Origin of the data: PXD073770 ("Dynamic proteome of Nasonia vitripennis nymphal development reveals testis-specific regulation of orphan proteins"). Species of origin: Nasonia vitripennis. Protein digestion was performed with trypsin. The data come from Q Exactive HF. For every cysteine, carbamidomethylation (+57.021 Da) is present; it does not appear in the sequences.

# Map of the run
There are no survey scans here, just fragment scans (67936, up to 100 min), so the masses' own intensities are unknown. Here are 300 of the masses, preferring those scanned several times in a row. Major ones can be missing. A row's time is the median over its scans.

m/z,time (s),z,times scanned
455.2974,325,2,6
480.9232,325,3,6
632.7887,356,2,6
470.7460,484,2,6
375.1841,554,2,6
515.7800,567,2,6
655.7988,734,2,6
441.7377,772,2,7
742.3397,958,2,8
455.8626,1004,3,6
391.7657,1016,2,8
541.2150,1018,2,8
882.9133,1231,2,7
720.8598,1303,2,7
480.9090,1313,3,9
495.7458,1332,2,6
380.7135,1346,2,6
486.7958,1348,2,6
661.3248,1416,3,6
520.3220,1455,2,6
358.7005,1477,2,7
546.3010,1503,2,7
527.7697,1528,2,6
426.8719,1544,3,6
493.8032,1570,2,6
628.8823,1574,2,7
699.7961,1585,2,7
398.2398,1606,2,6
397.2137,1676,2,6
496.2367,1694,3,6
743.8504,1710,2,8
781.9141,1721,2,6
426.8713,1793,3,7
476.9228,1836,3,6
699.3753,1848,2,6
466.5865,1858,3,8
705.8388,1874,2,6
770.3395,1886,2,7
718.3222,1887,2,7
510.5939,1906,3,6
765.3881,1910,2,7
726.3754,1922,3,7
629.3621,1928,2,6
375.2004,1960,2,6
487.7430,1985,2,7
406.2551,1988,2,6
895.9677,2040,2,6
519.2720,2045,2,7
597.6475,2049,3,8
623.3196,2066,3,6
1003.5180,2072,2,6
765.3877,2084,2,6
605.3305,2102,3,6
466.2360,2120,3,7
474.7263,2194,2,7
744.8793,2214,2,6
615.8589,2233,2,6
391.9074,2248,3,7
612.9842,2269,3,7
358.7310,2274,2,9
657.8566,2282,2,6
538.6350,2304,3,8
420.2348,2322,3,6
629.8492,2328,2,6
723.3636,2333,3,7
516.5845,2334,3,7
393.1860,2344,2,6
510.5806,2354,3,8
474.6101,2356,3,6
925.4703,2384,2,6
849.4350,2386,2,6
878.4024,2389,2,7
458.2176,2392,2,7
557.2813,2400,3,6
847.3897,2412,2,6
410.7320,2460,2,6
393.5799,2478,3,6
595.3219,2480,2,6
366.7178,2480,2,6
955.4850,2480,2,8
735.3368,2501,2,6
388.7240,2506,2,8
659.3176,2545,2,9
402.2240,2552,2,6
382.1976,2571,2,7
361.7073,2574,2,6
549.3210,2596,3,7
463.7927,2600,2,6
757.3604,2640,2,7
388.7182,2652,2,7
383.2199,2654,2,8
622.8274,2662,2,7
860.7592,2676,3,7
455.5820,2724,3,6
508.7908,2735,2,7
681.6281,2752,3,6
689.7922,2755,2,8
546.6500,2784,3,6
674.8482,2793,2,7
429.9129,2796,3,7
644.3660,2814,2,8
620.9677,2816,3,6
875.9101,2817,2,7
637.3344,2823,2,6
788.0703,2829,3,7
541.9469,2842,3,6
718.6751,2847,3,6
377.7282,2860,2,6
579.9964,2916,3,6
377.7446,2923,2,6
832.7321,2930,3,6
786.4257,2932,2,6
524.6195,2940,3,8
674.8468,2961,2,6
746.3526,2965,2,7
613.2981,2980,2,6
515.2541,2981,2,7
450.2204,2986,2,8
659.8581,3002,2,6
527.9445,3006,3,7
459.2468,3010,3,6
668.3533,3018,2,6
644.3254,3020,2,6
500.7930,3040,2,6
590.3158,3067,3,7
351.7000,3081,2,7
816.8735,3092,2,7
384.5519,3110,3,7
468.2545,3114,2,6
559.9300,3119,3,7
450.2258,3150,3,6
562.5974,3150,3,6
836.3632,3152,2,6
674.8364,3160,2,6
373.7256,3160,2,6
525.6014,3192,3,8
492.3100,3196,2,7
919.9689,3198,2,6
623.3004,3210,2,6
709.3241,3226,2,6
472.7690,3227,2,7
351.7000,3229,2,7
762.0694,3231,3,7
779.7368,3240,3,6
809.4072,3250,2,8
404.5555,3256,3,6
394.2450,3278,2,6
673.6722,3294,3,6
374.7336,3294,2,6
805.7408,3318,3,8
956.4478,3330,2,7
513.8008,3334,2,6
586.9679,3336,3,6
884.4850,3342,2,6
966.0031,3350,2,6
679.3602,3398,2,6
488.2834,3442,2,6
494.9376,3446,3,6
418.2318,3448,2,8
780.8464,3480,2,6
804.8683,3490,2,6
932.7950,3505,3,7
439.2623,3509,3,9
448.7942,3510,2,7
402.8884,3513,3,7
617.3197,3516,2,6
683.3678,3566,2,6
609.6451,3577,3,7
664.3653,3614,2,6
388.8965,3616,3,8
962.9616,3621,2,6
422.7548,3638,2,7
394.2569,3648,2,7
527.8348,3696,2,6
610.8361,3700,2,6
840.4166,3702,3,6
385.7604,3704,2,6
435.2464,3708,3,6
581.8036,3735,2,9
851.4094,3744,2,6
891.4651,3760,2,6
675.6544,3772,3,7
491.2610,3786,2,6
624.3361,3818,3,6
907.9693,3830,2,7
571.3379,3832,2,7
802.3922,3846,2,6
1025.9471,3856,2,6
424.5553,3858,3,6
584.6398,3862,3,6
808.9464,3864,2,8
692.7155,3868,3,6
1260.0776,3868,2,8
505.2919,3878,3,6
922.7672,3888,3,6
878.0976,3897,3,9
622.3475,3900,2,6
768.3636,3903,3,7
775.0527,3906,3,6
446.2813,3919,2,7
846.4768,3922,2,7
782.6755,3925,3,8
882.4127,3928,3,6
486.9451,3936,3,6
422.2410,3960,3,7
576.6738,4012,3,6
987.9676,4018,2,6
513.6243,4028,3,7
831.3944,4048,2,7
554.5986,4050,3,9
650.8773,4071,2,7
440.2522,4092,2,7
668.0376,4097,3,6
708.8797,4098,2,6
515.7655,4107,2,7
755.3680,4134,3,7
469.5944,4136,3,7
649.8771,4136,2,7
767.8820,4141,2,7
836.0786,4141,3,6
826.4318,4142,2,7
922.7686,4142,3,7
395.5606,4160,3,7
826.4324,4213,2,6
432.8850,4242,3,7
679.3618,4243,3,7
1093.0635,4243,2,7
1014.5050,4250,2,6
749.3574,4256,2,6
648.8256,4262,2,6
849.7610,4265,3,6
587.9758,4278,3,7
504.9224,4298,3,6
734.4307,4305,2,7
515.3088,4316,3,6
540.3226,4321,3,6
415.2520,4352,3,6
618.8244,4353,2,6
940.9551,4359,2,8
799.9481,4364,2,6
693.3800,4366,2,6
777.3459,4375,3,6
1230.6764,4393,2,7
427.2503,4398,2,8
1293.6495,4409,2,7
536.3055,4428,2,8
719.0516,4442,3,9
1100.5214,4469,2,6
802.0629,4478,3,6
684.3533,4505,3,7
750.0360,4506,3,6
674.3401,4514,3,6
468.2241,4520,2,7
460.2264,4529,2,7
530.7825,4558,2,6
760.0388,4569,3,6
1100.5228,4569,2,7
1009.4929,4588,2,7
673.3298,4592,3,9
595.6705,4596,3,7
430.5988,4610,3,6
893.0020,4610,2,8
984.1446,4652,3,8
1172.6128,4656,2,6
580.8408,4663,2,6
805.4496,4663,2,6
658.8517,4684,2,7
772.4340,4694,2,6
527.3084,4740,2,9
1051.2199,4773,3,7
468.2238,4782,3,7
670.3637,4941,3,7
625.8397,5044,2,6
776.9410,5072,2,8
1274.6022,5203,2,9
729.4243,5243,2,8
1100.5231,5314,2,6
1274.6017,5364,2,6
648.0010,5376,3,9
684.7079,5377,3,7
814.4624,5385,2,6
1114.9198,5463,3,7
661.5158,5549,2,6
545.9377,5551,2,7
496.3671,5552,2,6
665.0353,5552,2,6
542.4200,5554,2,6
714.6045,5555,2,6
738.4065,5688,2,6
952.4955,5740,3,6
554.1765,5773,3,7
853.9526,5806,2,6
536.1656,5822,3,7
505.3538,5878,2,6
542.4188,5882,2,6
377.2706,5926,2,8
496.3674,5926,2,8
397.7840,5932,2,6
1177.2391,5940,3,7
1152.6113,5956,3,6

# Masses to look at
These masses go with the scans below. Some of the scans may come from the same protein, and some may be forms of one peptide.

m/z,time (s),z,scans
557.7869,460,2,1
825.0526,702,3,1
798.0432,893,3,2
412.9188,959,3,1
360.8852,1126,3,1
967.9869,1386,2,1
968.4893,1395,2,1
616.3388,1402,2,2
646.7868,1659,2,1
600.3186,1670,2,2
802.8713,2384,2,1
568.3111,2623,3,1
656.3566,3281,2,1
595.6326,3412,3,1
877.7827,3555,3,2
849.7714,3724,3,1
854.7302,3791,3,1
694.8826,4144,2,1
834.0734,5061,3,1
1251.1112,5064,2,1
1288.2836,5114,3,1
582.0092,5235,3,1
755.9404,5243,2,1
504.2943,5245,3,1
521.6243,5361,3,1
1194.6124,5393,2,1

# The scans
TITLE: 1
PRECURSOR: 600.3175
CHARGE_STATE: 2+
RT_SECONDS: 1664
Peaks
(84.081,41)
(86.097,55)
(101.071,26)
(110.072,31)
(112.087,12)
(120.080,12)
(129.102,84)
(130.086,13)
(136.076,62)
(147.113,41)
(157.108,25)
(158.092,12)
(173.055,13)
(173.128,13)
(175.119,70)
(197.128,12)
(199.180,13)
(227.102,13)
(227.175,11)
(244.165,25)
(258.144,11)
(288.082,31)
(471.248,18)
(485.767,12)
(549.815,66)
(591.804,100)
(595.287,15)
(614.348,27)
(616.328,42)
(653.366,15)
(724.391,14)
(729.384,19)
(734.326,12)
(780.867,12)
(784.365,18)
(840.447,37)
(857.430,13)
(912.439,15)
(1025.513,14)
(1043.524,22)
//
Peptide matches:
#1 RWQPSEQLR (confidence 0.99)
Ion assignments: 86.10 is immonium L/I | 101.07 is immonium Q | 112.09 is immonium R-NH3 | 157.11 is y1-H2O | 158.09 is y1-NH3 | 175.12 is y1 | 471.25 is b3 | 591.80 is precursor-NH3++ | 729.38 is y6 | 784.37 is b6 | 912.44 is b7 | 1025.51 is b8 | 1043.52 is y8

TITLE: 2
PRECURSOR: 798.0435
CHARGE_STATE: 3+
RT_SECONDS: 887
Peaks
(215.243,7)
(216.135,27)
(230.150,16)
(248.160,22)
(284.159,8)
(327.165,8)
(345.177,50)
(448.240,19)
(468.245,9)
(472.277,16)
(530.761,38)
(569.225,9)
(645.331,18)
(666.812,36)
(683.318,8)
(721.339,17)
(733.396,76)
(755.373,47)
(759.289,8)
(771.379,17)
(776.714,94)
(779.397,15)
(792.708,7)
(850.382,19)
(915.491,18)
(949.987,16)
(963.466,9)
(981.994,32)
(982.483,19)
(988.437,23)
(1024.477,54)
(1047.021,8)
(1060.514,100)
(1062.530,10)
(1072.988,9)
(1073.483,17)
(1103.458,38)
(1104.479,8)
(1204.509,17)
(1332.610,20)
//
Peptide matches:
#1 SKEPCKEEDTKPIETGDAETK (confidence 0.99)
Ion assignments: 216.14 is b2 | 230.15 is y2-H2O | 248.16 is y2 | 327.17 is b3-H2O | 345.18 is b3 | 448.24 is y4 | 530.76 is y10++ | 645.33 is y12++ | 666.81 is b11++ | 683.32 is y18+++ | 721.34 is y7 | 850.38 is y8 | 963.47 is y9 | 988.44 is b8 | 1024.48 is y18++ | 1060.51 is y10 | 1072.99 is b19++ | 1073.48 is b19++ isotope | 1103.46 is b9 | 1204.51 is b10 | 1332.61 is b11

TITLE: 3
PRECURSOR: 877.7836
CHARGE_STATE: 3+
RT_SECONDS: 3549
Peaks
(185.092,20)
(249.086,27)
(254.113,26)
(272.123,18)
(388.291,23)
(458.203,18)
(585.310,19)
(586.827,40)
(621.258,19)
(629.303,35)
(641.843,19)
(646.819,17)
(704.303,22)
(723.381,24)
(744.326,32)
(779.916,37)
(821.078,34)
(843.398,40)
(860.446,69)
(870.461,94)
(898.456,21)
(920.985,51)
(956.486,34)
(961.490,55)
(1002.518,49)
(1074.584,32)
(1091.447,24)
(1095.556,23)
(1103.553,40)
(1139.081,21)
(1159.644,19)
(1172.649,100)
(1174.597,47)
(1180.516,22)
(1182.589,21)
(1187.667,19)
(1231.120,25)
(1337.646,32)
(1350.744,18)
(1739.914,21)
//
Peptide matches:
#1 AVPSSWYTPNDAGLPDVKETDIKK (confidence 0.90)
Ion assignments: 254.11 is int PSS-H2O | 272.12 is int PSS | 388.29 is y3 | 458.20 is int PSSW | 586.83 is y10++ | 821.08 is y22+++ | 870.46 is y16++ | 920.99 is y17++ | 1002.52 is y18++ | 1095.56 is y19++ | 1139.08 is y20++ | 1172.65 is y10 | 1182.59 is y21++ | 1231.12 is y22++ | 1739.91 is y16

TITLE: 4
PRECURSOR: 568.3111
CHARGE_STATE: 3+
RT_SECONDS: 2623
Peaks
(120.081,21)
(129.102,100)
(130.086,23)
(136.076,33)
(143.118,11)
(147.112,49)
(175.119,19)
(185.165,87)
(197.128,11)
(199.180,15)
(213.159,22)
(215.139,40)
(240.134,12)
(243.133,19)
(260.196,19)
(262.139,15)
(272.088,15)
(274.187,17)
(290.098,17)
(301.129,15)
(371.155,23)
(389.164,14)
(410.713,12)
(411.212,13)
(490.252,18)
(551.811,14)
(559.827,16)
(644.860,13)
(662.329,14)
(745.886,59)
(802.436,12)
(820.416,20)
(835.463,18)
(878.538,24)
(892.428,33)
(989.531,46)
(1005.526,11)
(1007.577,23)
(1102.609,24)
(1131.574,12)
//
Peptide matches:
#1 VISDSVIGSNKELVDK (confidence 0.90)
Ion assignments: 129.10 is y1-H2O | 130.09 is y1-NH3 | 147.11 is y1 | 185.17 is a2 | 213.16 is b2 | 262.14 is y2 | 272.09 is int SDS-H2O | 290.10 is int SDS | 389.16 is int SDSV | 551.81 is y10++ | 644.86 is y12++ | 745.89 is y14++ | 802.44 is y15++ | 989.53 is y9 | 1102.61 is y10

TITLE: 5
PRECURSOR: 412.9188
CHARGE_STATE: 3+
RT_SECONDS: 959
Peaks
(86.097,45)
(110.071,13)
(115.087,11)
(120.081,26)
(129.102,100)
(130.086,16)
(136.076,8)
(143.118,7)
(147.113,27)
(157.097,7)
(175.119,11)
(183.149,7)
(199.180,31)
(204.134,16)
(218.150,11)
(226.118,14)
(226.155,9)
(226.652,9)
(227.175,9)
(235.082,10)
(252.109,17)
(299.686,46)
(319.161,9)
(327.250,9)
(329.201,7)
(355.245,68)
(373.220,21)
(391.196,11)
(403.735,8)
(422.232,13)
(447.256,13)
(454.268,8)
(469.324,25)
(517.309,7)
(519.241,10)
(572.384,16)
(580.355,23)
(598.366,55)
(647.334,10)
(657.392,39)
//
Peptide matches:
#1 RVVPQPIKDGK (confidence 0.99)
Ion assignments: 86.10 is immonium L/I | 120.08 is b2-NH3++ | 129.10 is y1-H2O | 130.09 is y1-NH3 | 147.11 is y1 | 204.13 is y2 | 226.65 is b4++ | 319.16 is y3 | 327.25 is a3 | 329.20 is y6++ | 355.25 is b3 | 447.26 is y4 | 454.27 is int PIKD | 517.31 is b9++ | 580.36 is b5 | 657.39 is y6

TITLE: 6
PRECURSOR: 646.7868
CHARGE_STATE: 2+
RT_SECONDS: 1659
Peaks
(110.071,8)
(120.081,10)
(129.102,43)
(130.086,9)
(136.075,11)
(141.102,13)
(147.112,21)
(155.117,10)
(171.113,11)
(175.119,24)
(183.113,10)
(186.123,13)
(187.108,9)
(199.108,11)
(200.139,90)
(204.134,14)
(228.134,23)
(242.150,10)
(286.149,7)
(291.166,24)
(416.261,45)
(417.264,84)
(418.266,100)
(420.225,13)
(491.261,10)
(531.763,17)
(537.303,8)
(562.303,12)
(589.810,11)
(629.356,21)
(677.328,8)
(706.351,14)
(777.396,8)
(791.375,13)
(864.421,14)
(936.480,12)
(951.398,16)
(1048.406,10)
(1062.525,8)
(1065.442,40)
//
Peptide matches:
#1 NINCNDAACLK (confidence 0.99)
Ion assignments: 129.10 is y1-H2O | 130.09 is y1-NH3 | 147.11 is y1 | 200.14 is a2 | 228.13 is b2 | 420.23 is y3 | 491.26 is y4 | 562.30 is y5 | 677.33 is y6 | 791.38 is y7 | 951.40 is y8 | 1048.41 is y9-NH3 | 1065.44 is y9

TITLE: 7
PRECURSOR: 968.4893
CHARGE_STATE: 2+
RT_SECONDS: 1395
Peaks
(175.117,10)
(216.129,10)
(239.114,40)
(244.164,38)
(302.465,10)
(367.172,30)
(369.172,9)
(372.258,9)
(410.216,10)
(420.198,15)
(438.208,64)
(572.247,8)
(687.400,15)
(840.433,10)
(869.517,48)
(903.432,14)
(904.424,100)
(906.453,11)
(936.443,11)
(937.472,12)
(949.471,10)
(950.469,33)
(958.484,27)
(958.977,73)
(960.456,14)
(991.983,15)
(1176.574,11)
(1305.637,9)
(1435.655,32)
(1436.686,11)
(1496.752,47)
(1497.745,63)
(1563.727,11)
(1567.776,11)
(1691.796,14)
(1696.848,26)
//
Peptide matches:
#1 HTGAAPQAELEAEEQKPK picked at isotope +2 (confidence 0.90)
Ion assignments: 239.11 is b2 | 244.16 is y2 | 367.17 is b4 | 372.26 is y3 | 410.22 is a5 | 420.20 is b5-H2O | 438.21 is b5 | 958.48 is y8 | 958.98 is precursor-NH3++ | 1176.57 is b12 | 1496.75 is y13 | 1497.75 is y13 isotope | 1567.78 is y14

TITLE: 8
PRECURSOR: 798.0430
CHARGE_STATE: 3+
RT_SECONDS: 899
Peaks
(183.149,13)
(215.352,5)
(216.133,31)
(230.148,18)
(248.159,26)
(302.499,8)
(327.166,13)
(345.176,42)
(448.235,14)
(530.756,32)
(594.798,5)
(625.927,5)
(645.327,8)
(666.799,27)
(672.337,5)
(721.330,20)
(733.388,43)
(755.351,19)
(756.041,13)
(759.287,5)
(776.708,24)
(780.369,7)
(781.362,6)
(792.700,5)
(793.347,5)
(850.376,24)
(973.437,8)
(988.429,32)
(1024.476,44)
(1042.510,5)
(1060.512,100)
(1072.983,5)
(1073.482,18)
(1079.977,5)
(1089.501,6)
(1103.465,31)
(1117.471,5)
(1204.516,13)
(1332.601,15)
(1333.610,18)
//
Same precursor as scan 2 and at about the same time. Recurring here: that scan's y2, y4, y7, y8, y10, y10++, y12++ and y18++.
Peptide matches:
#1 SKEPCKEEDTKPIETGDAETK (confidence 0.99)
Ion assignments: 216.13 is b2 | 230.15 is y2-H2O | 248.16 is y2 | 327.17 is b3-H2O | 345.18 is b3 | 448.24 is y4 | 530.76 is y10++ | 594.80 is y11++ | 645.33 is y12++ | 666.80 is b11++ | 721.33 is y7 | 850.38 is y8 | 988.43 is b8 | 1024.48 is y18++ | 1042.51 is y10-H2O | 1060.51 is y10 | 1072.98 is b19++ | 1079.98 is y19-H2O++ | 1103.47 is b9 | 1204.52 is b10 | 1332.60 is b11 | 1333.61 is b11 isotope

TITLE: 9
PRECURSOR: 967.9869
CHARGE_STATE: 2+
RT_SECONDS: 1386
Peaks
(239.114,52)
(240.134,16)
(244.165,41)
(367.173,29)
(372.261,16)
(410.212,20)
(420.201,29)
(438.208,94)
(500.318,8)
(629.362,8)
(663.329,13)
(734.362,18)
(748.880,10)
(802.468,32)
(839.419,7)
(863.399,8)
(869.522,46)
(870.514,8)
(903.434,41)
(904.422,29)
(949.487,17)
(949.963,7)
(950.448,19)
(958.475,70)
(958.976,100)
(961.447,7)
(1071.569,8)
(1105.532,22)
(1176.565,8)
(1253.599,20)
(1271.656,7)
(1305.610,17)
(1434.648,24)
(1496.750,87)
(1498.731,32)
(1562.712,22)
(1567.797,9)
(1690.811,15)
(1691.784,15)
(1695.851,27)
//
Peptide matches:
#1 HTGAAPQAELEAEEQKPK picked at isotope +1 (confidence 0.99)
Ion assignments: 239.11 is b2 | 240.13 is int AAP | 244.17 is y2 | 367.17 is b4 | 372.26 is y3 | 410.21 is a5 | 420.20 is b5-H2O | 438.21 is b5 | 500.32 is y4 | 629.36 is y5 | 663.33 is b7 | 734.36 is b8 | 748.88 is y13++ | 839.42 is y16-H2O++ | 863.40 is b9 | 958.48 is y8 | 958.98 is precursor-NH3++ | 1071.57 is y9 | 1105.53 is b11 | 1176.57 is b12 | 1271.66 is y11 | 1305.61 is b13 | 1434.65 is b14 | 1496.75 is y13 | 1562.71 is b15 | 1567.80 is y14 | 1690.81 is b16 | 1695.85 is y16

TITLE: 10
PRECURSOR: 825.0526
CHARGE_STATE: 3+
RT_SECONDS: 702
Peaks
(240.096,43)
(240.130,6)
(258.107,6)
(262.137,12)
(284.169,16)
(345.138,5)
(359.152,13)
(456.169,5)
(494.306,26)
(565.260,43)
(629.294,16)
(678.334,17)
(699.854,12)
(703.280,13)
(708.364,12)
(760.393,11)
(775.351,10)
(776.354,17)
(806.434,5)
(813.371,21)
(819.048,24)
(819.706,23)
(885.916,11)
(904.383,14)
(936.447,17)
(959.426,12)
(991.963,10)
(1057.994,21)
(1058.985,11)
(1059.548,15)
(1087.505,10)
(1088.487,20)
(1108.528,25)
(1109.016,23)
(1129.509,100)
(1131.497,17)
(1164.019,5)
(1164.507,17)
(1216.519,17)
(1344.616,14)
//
Peptide matches:
#1 [+42.0106]-SQTDQTKQEQKPQEQEQQDK (confidence 0.99)
Ion assignments: 240.10 is b2-H2O | 258.11 is b2 | 262.14 is y2 | 345.14 is int QTD | 359.15 is b3 | 456.17 is b4-H2O | 565.26 is y9++ | 629.29 is y5-H2O | 703.28 is b6 | 775.35 is y6 | 776.35 is b13-H2O++ | 813.37 is b7-H2O | 819.05 is precursor-H2O+++ | 885.92 is y14++ | 904.38 is y7 | 936.45 is y15++ | 959.43 is b8 | 991.96 is y16-NH3++ | 1057.99 is y17++ | 1088.49 is b9 | 1108.53 is y18++ | 1129.51 is y9 | 1164.02 is b19++ | 1216.52 is b10 | 1344.62 is b11

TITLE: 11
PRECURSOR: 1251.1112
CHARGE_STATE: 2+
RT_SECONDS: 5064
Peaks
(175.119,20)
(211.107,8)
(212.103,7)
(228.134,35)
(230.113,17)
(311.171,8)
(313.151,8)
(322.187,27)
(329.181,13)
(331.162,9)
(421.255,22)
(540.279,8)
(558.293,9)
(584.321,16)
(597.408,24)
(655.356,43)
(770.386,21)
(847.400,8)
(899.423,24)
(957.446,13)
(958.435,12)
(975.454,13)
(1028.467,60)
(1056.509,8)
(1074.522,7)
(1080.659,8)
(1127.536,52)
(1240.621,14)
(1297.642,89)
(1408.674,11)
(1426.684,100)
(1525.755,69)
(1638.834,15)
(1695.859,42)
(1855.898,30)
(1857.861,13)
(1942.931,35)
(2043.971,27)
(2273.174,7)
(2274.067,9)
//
Peptide matches:
#1 VQTQTSCGLVEGLVEEDAYVFR picked at isotope +1 (confidence 0.99)
Ion assignments: 175.12 is y1 | 211.11 is b2-NH3 | 212.10 is int QT-H2O | 228.13 is b2 | 230.11 is int QT | 311.17 is b3-H2O | 313.15 is int TQT-H2O | 322.19 is y2 | 329.18 is b3 | 331.16 is int TQT | 421.26 is y3 | 540.28 is b5-H2O | 558.29 is b5 | 584.32 is y4 | 655.36 is y5 | 770.39 is y6 | 899.42 is y7 | 957.45 is b9-H2O | 958.44 is b9-NH3 | 975.45 is b9 | 1028.47 is y8 | 1056.51 is b10-H2O | 1074.52 is b10 | 1127.54 is y9 | 1240.62 is y10 | 1297.64 is y11 | 1408.67 is y12-H2O | 1426.68 is y12 | 1525.76 is y13 | 1638.83 is y14 | 1695.86 is y15 | 1855.90 is y16 | 1942.93 is y17 | 2043.97 is y18

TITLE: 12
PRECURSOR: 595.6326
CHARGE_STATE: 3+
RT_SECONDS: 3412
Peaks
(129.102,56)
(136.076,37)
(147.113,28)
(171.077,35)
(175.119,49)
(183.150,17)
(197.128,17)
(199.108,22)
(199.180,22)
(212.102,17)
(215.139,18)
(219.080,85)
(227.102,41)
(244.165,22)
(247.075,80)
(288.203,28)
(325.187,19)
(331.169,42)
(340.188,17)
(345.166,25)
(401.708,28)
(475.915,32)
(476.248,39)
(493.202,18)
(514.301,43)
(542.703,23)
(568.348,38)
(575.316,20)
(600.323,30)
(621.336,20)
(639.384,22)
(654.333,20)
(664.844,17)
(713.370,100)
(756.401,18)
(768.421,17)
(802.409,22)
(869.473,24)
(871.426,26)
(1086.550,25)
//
Peptide matches:
#1 DMLPELSKDNQPEIR (confidence 0.99)
Ion assignments: 175.12 is y1 | 219.08 is a2 | 247.08 is b2 | 288.20 is y2 | 340.19 is int LPE | 475.92 is y12+++ | 476.25 is y12+++ isotope | 514.30 is y4 | 600.32 is y10++ | 664.84 is y11++ | 713.37 is y12++ | 756.40 is y6 | 871.43 is y7 | 1086.55 is y9

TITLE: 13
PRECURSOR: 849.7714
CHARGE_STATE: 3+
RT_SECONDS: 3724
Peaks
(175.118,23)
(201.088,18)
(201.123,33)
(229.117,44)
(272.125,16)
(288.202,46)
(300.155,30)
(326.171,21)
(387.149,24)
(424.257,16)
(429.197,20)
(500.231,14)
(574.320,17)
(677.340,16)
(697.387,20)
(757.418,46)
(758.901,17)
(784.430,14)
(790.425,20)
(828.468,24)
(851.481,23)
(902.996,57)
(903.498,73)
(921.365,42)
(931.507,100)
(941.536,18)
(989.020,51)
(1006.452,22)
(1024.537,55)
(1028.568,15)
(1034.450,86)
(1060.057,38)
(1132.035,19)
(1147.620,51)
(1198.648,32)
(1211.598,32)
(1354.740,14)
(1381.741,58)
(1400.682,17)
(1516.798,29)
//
Peptide matches:
#1 LDAEAADGPPTKPHPFILCLSAAR (confidence 0.99)
Ion assignments: 175.12 is y1 | 201.09 is int AE | 201.12 is a2 | 229.12 is b2 | 272.13 is int AEA | 300.16 is b3 | 387.15 is int DAEA | 424.26 is int PPTK | 429.20 is b4 | 500.23 is b5 | 574.32 is y10++ | 677.34 is y6 | 790.43 is y7 | 903.00 is y16++ | 903.50 is y8 | 931.51 is y17++ | 989.02 is y18++ | 1024.54 is y19++ | 1060.06 is y20++ | 1147.62 is y10 | 1381.74 is y12 | 1400.68 is b14

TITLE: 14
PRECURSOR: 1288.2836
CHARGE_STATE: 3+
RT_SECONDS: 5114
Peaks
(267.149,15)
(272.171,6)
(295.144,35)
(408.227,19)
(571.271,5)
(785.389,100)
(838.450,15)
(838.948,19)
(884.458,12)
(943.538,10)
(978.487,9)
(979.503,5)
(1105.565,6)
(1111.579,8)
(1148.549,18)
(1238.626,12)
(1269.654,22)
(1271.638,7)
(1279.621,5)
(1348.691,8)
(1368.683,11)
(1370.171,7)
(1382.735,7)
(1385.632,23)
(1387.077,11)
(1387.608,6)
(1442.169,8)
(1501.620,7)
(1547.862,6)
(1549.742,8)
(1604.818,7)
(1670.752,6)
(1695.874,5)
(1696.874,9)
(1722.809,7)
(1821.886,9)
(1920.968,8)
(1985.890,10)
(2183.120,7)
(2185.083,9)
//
Peptide matches:
#1 FFIIDQDVLPATNYDHCDQWISANLVPQNGRVD picked at isotope +2 (confidence 0.90)
Ion assignments: 267.15 is a2 | 295.14 is b2 | 408.23 is b3 | 785.39 is y7 | 884.46 is y8 | 978.49 is b8 | 1111.58 is y10 | 1269.65 is y12 | 1382.74 is y13 | 1385.63 is y24++ | 1442.17 is y25++ | 1670.75 is y29++ | 1696.87 is y15

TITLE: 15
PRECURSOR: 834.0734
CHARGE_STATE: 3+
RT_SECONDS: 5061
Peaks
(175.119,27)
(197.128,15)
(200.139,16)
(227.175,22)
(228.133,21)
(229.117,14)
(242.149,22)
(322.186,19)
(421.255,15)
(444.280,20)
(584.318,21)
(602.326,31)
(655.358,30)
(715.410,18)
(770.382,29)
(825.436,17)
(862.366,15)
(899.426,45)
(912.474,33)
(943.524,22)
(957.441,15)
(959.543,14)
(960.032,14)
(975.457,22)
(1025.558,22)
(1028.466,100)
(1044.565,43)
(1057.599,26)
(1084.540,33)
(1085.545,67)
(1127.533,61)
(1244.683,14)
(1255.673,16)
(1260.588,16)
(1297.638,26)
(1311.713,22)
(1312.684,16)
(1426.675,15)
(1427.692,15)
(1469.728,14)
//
Peptide matches:
#1 VQTQTSCGLVEGLVEEDAYVFR (confidence 0.99)
Ion assignments: 175.12 is y1 | 200.14 is a2 | 228.13 is b2 | 229.12 is int VE | 322.19 is y2 | 421.26 is y3 | 584.32 is y4 | 655.36 is y5 | 770.38 is y6 | 862.37 is b8 | 899.43 is y7 | 957.44 is b9-H2O | 975.46 is b9 | 1028.47 is y8 | 1127.53 is y9 | 1260.59 is b12 | 1297.64 is y11 | 1426.68 is y12

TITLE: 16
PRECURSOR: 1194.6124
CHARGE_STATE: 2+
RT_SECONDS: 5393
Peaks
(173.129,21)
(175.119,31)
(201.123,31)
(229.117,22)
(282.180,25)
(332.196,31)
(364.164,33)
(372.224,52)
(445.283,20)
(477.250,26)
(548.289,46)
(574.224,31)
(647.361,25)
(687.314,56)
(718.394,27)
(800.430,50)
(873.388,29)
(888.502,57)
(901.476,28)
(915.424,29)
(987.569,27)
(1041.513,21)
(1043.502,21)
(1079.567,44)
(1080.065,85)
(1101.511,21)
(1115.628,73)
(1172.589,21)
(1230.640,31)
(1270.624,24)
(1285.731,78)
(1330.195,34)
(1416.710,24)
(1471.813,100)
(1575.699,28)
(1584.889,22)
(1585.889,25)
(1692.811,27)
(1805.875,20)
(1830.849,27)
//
Peptide matches:
#1 TVELWTELWSEITPGTEAGIR (confidence 0.90)
Ion assignments: 173.13 is a2 | 175.12 is y1 | 201.12 is b2 | 800.43 is y8 | 901.48 is y9 | 1230.64 is y12 | 1416.71 is y13

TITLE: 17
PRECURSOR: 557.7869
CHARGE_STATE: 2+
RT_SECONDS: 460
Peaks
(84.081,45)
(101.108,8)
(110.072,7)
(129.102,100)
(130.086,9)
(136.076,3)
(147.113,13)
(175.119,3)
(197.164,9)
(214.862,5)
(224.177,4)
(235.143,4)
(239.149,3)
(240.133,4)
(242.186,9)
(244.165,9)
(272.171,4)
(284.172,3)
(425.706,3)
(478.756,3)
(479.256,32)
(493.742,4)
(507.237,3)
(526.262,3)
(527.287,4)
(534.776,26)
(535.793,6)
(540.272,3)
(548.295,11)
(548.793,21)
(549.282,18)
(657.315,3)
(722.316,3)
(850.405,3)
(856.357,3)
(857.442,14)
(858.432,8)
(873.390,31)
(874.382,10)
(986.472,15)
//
Peptide matches:
#1 KLSEMQNHK (confidence 0.99)
Ion assignments: 84.08 is immonium K-NH3 | 101.11 is a1 | 110.07 is immonium H | 129.10 is y1-H2O | 130.09 is y1-NH3 | 147.11 is y1 | 224.18 is b2-H2O | 242.19 is b2 | 284.17 is y2 | 493.74 is y8++ | 549.28 is precursor-NH3++ | 657.32 is y5 | 856.36 is y7-NH3 | 873.39 is y7 | 986.47 is y8

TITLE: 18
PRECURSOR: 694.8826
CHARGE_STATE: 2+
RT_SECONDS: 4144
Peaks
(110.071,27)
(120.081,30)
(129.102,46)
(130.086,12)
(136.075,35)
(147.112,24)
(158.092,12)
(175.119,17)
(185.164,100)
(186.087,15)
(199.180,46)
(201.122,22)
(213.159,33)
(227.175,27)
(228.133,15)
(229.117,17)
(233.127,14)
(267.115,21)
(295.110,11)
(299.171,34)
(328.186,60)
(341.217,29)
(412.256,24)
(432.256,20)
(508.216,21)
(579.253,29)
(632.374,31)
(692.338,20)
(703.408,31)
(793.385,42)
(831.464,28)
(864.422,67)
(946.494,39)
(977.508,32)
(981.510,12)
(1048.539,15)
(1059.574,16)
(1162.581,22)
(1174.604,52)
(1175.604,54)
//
Peptide matches:
#1 LLNALATLACNSK (confidence 0.99)
Ion assignments: 129.10 is y1-H2O | 130.09 is y1-NH3 | 147.11 is y1 | 199.18 is a2 | 227.18 is b2 | 299.17 is int LNA | 341.22 is b3 | 412.26 is b4 | 508.22 is y4 | 579.25 is y5 | 692.34 is y6 | 793.39 is y7 | 864.42 is y8 | 977.51 is y9 | 1048.54 is y10 | 1162.58 is y11
Probably mixed in: VIDLDQASLGLSR (2+, m/z 693.88): 175.12 is y1 | 213.16 is b2 | 328.19 is b3 | 432.26 is y4 | 632.37 is y6 | 703.41 is y7 | 831.46 is y8 | 946.49 is y9 | 1059.57 is y10 | 1174.60 is y11

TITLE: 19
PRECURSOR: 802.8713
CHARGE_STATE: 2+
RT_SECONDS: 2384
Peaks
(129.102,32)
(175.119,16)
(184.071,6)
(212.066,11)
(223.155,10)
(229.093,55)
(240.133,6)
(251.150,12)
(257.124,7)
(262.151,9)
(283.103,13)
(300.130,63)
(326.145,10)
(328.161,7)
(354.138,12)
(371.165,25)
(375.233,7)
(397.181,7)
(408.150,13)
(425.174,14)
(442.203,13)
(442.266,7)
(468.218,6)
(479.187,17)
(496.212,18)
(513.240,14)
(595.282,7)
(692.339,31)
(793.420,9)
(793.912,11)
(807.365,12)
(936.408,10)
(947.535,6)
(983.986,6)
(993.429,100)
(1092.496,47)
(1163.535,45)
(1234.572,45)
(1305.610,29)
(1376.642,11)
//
Peptide matches:
#1 NNAAAAVGEDGMETVR (confidence 0.99)
Ion assignments: 175.12 is y1 | 212.07 is b2-NH3 | 229.09 is b2 | 257.12 is int NAA | 283.10 is b3-NH3 | 300.13 is b3 | 328.16 is int NAAA | 354.14 is b4-NH3 | 371.17 is b4 | 375.23 is y3 | 425.17 is b5-NH3 | 442.20 is b5 | 496.21 is b6-NH3 | 513.24 is b6 | 595.28 is b7-NH3 | 692.34 is y6 | 807.37 is y7 | 936.41 is y8 | 993.43 is y9 | 1092.50 is y10 | 1163.54 is y11 | 1234.57 is y12 | 1305.61 is y13 | 1376.64 is y14

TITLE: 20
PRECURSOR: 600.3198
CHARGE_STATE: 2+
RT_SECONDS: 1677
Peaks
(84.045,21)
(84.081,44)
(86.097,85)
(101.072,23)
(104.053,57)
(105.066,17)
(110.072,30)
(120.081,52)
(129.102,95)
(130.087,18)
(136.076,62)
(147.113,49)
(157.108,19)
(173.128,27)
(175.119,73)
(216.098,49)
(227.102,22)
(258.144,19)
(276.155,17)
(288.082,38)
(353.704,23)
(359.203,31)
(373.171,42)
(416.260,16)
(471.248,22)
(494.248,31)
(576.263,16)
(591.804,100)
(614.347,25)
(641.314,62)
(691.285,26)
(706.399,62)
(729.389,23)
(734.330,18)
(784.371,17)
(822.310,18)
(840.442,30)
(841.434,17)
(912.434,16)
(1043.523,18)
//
Same precursor as scan 1 and at about the same time. Shared peaks include scan 1's b3, b6, b7, y1, y6 and y8.
Peptide matches:
#1 RWQPSEQLR (confidence 0.99)
Ion assignments: 84.05 is immonium E-H2O | 86.10 is immonium L/I | 101.07 is immonium Q | 157.11 is y1-H2O | 175.12 is y1 | 416.26 is y3 | 471.25 is b3 | 591.80 is precursor-NH3++ | 729.39 is y6 | 784.37 is b6 | 912.43 is b7 | 1043.52 is y8
Probably mixed in: RHEAFMTTMDANDEK (3+, m/z 599.26): 147.11 is y1 | 276.16 is y2 | 494.25 is b4 | 576.26 is y5 | 641.31 is b5 | 691.29 is y6

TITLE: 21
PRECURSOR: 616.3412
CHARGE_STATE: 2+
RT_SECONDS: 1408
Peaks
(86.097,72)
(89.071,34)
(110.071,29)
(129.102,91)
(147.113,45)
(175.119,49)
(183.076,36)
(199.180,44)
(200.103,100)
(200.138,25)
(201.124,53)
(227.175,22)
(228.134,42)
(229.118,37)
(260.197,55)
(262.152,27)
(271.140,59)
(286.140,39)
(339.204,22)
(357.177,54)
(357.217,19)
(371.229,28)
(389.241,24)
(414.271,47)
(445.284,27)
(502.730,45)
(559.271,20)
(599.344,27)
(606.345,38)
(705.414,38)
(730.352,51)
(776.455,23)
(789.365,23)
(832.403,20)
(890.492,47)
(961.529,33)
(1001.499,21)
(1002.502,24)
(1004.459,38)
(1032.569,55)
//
Peptide matches:
#1 AQAANAVSTVATK (confidence 0.90)
Ion assignments: 129.10 is y1-H2O | 147.11 is y1 | 183.08 is b2-NH3 | 200.10 is b2 | 271.14 is b3 | 606.35 is y6 | 705.41 is y7 | 776.46 is y8 | 890.49 is y9 | 961.53 is y10 | 1032.57 is y11

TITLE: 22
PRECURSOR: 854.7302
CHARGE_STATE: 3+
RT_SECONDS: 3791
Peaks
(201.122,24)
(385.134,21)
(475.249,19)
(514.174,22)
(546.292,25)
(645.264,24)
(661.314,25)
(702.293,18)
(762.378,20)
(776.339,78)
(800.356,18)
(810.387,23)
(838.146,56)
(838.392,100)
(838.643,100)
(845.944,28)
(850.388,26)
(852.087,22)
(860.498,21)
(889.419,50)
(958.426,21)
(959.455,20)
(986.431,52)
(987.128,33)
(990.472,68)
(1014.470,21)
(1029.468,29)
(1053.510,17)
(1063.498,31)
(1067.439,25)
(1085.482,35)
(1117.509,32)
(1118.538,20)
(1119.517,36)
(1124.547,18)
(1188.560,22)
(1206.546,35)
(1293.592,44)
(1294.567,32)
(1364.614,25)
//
Peptide matches:
#1 ESDAELGPTGAGLASSETLDDAAQEK (confidence 0.99)
Ion assignments: 385.13 is b4-H2O | 475.25 is y4 | 514.17 is b5-H2O | 546.29 is y5 | 645.26 is b6 | 661.31 is y6 | 702.29 is b7 | 776.34 is y7 | 889.42 is y8 | 959.46 is y20++ | 990.47 is y9 | 1085.48 is b12 | 1119.52 is y10 | 1206.55 is y11 | 1293.59 is y12 | 1364.61 is y13

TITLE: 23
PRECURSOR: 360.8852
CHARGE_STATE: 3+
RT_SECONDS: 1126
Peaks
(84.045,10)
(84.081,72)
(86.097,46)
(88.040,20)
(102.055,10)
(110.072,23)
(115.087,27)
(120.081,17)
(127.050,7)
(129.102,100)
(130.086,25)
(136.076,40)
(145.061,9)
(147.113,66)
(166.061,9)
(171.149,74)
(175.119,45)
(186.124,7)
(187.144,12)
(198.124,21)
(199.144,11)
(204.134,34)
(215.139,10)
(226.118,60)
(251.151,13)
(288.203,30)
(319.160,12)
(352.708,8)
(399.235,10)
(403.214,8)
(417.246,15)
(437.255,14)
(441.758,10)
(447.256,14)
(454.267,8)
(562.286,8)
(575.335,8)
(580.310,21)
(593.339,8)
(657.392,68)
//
Compared with scan 5, this peptide measures about 156.10 Da lighter. Recurring here: scan 5's y1, y2, y3, y4 and y6. Shifted by that mass: scan 5's b3 to 199.14 (b2 here).
Peptide matches:
#1 VVPQPIKDGK (confidence 0.99)
Ion assignments: 84.05 is immonium Q-NH3 | 84.08 is immonium K-NH3 | 86.10 is immonium L/I | 88.04 is immonium D | 129.10 is y1-H2O | 130.09 is y1-NH3 | 147.11 is y1 | 171.15 is a2 | 186.12 is y2-H2O | 199.14 is b2 | 204.13 is y2 | 319.16 is y3 | 441.76 is y8++ | 447.26 is y4 | 454.27 is int PIKD | 657.39 is y6

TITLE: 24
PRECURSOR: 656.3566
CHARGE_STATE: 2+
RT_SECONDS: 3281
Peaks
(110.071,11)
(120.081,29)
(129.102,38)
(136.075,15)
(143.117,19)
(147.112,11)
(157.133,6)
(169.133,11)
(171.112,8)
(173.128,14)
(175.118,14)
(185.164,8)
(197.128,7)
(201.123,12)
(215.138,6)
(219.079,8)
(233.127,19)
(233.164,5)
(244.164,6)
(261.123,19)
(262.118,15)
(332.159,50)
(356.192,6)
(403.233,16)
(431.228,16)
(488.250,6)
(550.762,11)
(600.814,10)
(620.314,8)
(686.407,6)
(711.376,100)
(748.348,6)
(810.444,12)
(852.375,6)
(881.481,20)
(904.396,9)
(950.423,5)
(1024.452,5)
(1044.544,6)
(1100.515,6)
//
Peptide matches:
#1 GIPYAVPPVNER (confidence 0.99)
Ion assignments: 136.08 is immonium Y | 143.12 is a2 | 171.11 is b2 | 175.12 is y1 | 332.16 is int PYA | 356.19 is y6++ | 403.23 is a4 | 431.23 is b4 | 711.38 is y6 | 810.44 is y7 | 881.48 is y8 | 1044.54 is y9

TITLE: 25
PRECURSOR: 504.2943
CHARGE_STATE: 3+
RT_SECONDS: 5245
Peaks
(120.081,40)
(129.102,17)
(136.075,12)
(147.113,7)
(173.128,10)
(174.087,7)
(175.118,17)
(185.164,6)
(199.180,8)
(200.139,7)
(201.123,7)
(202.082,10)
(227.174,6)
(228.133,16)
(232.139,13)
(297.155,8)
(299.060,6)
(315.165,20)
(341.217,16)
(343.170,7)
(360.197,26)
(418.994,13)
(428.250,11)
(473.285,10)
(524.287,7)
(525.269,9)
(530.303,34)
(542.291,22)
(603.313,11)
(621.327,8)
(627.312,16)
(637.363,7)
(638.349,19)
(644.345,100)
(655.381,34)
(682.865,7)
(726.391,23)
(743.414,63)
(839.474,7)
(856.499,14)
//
Peptide matches:
#1 NSLLNILVNGLQGR (confidence 0.99)
Ion assignments: 173.13 is int SL-CO | 174.09 is a2 | 175.12 is y1 | 199.18 is int LL-CO | 200.14 is int LN-CO | 201.12 is int SL | 202.08 is b2 | 227.17 is int LL | 228.13 is int LN | 232.14 is y2 | 297.16 is b3-H2O | 315.17 is b3 | 341.22 is int LLN | 343.17 is y3-NH3 | 360.20 is y3 | 428.25 is b4 | 473.29 is y4 | 524.29 is b5-H2O | 525.27 is b5-NH3 | 530.30 is y5 | 542.29 is b5 | 637.36 is b6-H2O | 638.35 is b6-NH3 | 644.35 is y6 | 655.38 is b6 | 726.39 is y7-NH3 | 743.41 is y7 | 839.47 is y8-NH3 | 856.50 is y8

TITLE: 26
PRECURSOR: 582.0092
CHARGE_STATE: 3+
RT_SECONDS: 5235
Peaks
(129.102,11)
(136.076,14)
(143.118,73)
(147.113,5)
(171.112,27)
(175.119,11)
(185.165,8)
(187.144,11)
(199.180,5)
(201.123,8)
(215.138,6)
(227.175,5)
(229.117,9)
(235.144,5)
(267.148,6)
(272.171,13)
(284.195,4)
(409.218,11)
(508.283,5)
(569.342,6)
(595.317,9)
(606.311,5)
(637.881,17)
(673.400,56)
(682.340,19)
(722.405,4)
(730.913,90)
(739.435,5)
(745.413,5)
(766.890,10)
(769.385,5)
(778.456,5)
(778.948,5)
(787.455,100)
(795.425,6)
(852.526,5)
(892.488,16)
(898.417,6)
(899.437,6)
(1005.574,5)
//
Peptide matches:
#1 GILDAIRLPLSSVFSR (confidence 0.99)
Ion assignments: 143.12 is a2 | 171.11 is b2 | 175.12 is y1 | 199.18 is int IL-CO | 201.12 is int LS | 227.18 is int IL | 229.12 is int LD | 284.20 is b3 | 409.22 is y3 | 508.28 is y4 | 595.32 is y5 | 637.88 is y11++ | 673.40 is y12++ | 682.34 is y6 | 730.91 is y13++ | 739.44 is b7 | 778.46 is y14-H2O++ | 778.95 is y14-NH3++ | 787.46 is y14++ | 795.43 is y7 | 852.53 is b8 | 892.49 is y8 | 1005.57 is y9

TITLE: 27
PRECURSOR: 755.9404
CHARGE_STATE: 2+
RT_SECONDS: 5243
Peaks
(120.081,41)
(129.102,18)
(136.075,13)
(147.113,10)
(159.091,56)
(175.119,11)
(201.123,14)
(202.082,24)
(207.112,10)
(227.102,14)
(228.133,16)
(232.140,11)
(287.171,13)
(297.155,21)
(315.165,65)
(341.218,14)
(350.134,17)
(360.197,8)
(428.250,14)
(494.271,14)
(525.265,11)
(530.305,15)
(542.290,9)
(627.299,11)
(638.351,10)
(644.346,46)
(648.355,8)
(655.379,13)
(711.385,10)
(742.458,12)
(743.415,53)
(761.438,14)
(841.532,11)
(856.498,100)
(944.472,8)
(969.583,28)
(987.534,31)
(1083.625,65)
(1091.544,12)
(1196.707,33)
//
Same neutral mass as scan 25, at another charge and at about the same time. Shared peaks include that scan's b6, y1, y2, y3, y5, y6, y7 and y8.
Peptide matches:
#1 NSLLNILVNGLQGR (confidence 0.99)
Ion assignments: 175.12 is y1 | 201.12 is int SL | 202.08 is b2 | 228.13 is int LN | 232.14 is y2 | 287.17 is a3 | 297.16 is b3-H2O | 315.17 is b3 | 341.22 is int LLN | 360.20 is y3 | 428.25 is b4 | 525.27 is b5-NH3 | 530.31 is y5 | 542.29 is b5 | 638.35 is b6-NH3 | 644.35 is y6 | 655.38 is b6 | 743.42 is y7 | 856.50 is y8 | 969.58 is y9 | 1083.63 is y10 | 1196.71 is y11
Probably mixed in: KLDMIVDEFWPEISEAITK (3+, m/z 755.39): 147.11 is y1 | 648.36 is y6 | 761.44 is y7 | 944.47 is b8 | 987.53 is y9 | 1091.54 is b9

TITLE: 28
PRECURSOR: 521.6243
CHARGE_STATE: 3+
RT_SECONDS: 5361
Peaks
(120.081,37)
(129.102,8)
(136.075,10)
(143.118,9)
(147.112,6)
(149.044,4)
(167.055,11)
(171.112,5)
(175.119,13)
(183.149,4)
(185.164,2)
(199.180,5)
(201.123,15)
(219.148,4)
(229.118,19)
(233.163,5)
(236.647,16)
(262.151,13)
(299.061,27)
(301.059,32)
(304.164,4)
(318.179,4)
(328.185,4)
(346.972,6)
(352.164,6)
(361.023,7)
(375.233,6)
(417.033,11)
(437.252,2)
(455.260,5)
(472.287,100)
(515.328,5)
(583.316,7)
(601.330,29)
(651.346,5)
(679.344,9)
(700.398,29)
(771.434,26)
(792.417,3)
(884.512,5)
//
Peptide matches:
#1 LDVFGFLAVEPLSR (confidence 0.99)
Ion assignments: 120.08 is immonium F | 143.12 is int AV-CO | 171.11 is int AV | 175.12 is y1 | 201.12 is a2 | 229.12 is b2 | 236.65 is y4++ | 262.15 is y2 | 304.16 is int VFG | 318.18 is int GFL | 328.19 is b3 | 352.16 is int FGF | 375.23 is y3 | 455.26 is y4-NH3 | 472.29 is y4 | 583.32 is y5-H2O | 601.33 is y5 | 651.35 is a6 | 679.34 is b6 | 700.40 is y6 | 771.43 is y7 | 884.51 is y8

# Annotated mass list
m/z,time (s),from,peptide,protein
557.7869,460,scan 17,KLSEMQNHK,Proteasome-associated protein ECM29 homolog (A0A7M7QAH5)
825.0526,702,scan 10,[+42.0106]-SQTDQTKQEQKPQEQEQQDK,Carboxylesterase type B domain-containing protein (A0A7M7G691)
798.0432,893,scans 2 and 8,SKEPCKEEDTKPIETGDAETK,Carboxylesterase type B domain-containing protein (A0A7M7G691)
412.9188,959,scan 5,RVVPQPIKDGK,Carboxylesterase type B domain-containing protein (A0A7M7G691)
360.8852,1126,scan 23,VVPQPIKDGK,Carboxylesterase type B domain-containing protein (A0A7M7G691)
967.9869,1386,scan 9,HTGAAPQAELEAEEQKPK picked at isotope +1,Carboxylesterase type B domain-containing protein (A0A7M7G691)
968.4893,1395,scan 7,HTGAAPQAELEAEEQKPK picked at isotope +2,Carboxylesterase type B domain-containing protein (A0A7M7G691)
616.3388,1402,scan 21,AQAANAVSTVATK,Proteasome-associated protein ECM29 homolog (A0A7M7QAH5)
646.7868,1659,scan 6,NINCNDAACLK,Carboxylesterase type B domain-containing protein (A0A7M7G691)
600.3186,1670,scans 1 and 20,RWQPSEQLR,Carboxylesterase type B domain-containing protein (A0A7M7G691)
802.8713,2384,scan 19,NNAAAAVGEDGMETVR,Carboxylesterase type B domain-containing protein (A0A7M7G691)
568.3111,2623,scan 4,VISDSVIGSNKELVDK,Carboxylesterase type B domain-containing protein (A0A7M7G691)
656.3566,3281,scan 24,GIPYAVPPVNER,Carboxylesterase type B domain-containing protein (A0A7M7G691)
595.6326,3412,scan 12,DMLPELSKDNQPEIR,Proteasome-associated protein ECM29 homolog (A0A7M7QAH5)
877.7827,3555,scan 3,AVPSSWYTPNDAGLPDVKETDIKK,Carboxylesterase type B domain-containing protein (A0A7M7G691)
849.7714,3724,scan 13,LDAEAADGPPTKPHPFILCLSAAR,Carboxylesterase type B domain-containing protein (A0A7M7G691)
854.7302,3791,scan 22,ESDAELGPTGAGLASSETLDDAAQEK,Carboxylesterase type B domain-containing protein (A0A7M7G691)
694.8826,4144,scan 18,LLNALATLACNSK,Proteasome-associated protein ECM29 homolog (A0A7M7QAH5)
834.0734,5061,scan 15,VQTQTSCGLVEGLVEEDAYVFR,Carboxylesterase type B domain-containing protein (A0A7M7G691)
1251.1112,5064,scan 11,VQTQTSCGLVEGLVEEDAYVFR picked at isotope +1,Carboxylesterase type B domain-containing protein (A0A7M7G691)
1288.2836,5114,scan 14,FFIIDQDVLPATNYDHCDQWISANLVPQNGRVD picked at isotope +2,Carboxylesterase type B domain-containing protein (A0A7M7G691)
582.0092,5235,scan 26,GILDAIRLPLSSVFSR,Carboxylesterase type B domain-containing protein (A0A7M7G691)
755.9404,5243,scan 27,NSLLNILVNGLQGR,Proteasome-associated protein ECM29 homolog (A0A7M7QAH5)
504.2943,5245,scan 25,NSLLNILVNGLQGR,Proteasome-associated protein ECM29 homolog (A0A7M7QAH5)
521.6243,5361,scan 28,LDVFGFLAVEPLSR,Carboxylesterase type B domain-containing protein (A0A7M7G691)
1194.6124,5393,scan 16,TVELWTELWSEITPGTEAGIR,Proteasome-associated protein ECM29 homolog (A0A7M7QAH5)

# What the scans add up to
- Scans 1, 2, 3, 4, 5, 6, 7, 8, 9, 10, 11, 13, 14, 15, 19, 20, 22, 23, 24, 26 and 28: 17 peptides of Carboxylesterase type B domain-containing protein (100121165, A0A7M7G691). These scans cover residues 2-21, 44-61, 79-99, 128-143, 147-212, 241-294, 387-400, 491-501, 511-534, 591-606 and 704-736 of its 736 residues.
- Scans 12, 16, 17, 18, 21, 25 and 27: 6 peptides of Proteasome-associated protein ECM29 homolog (A0A7M7QAH5). These scans cover residues 1470-1490, 1513-1525, 1536-1549, 1557-1569, 1767-1775 and 1786-1800 of its 1812 residues.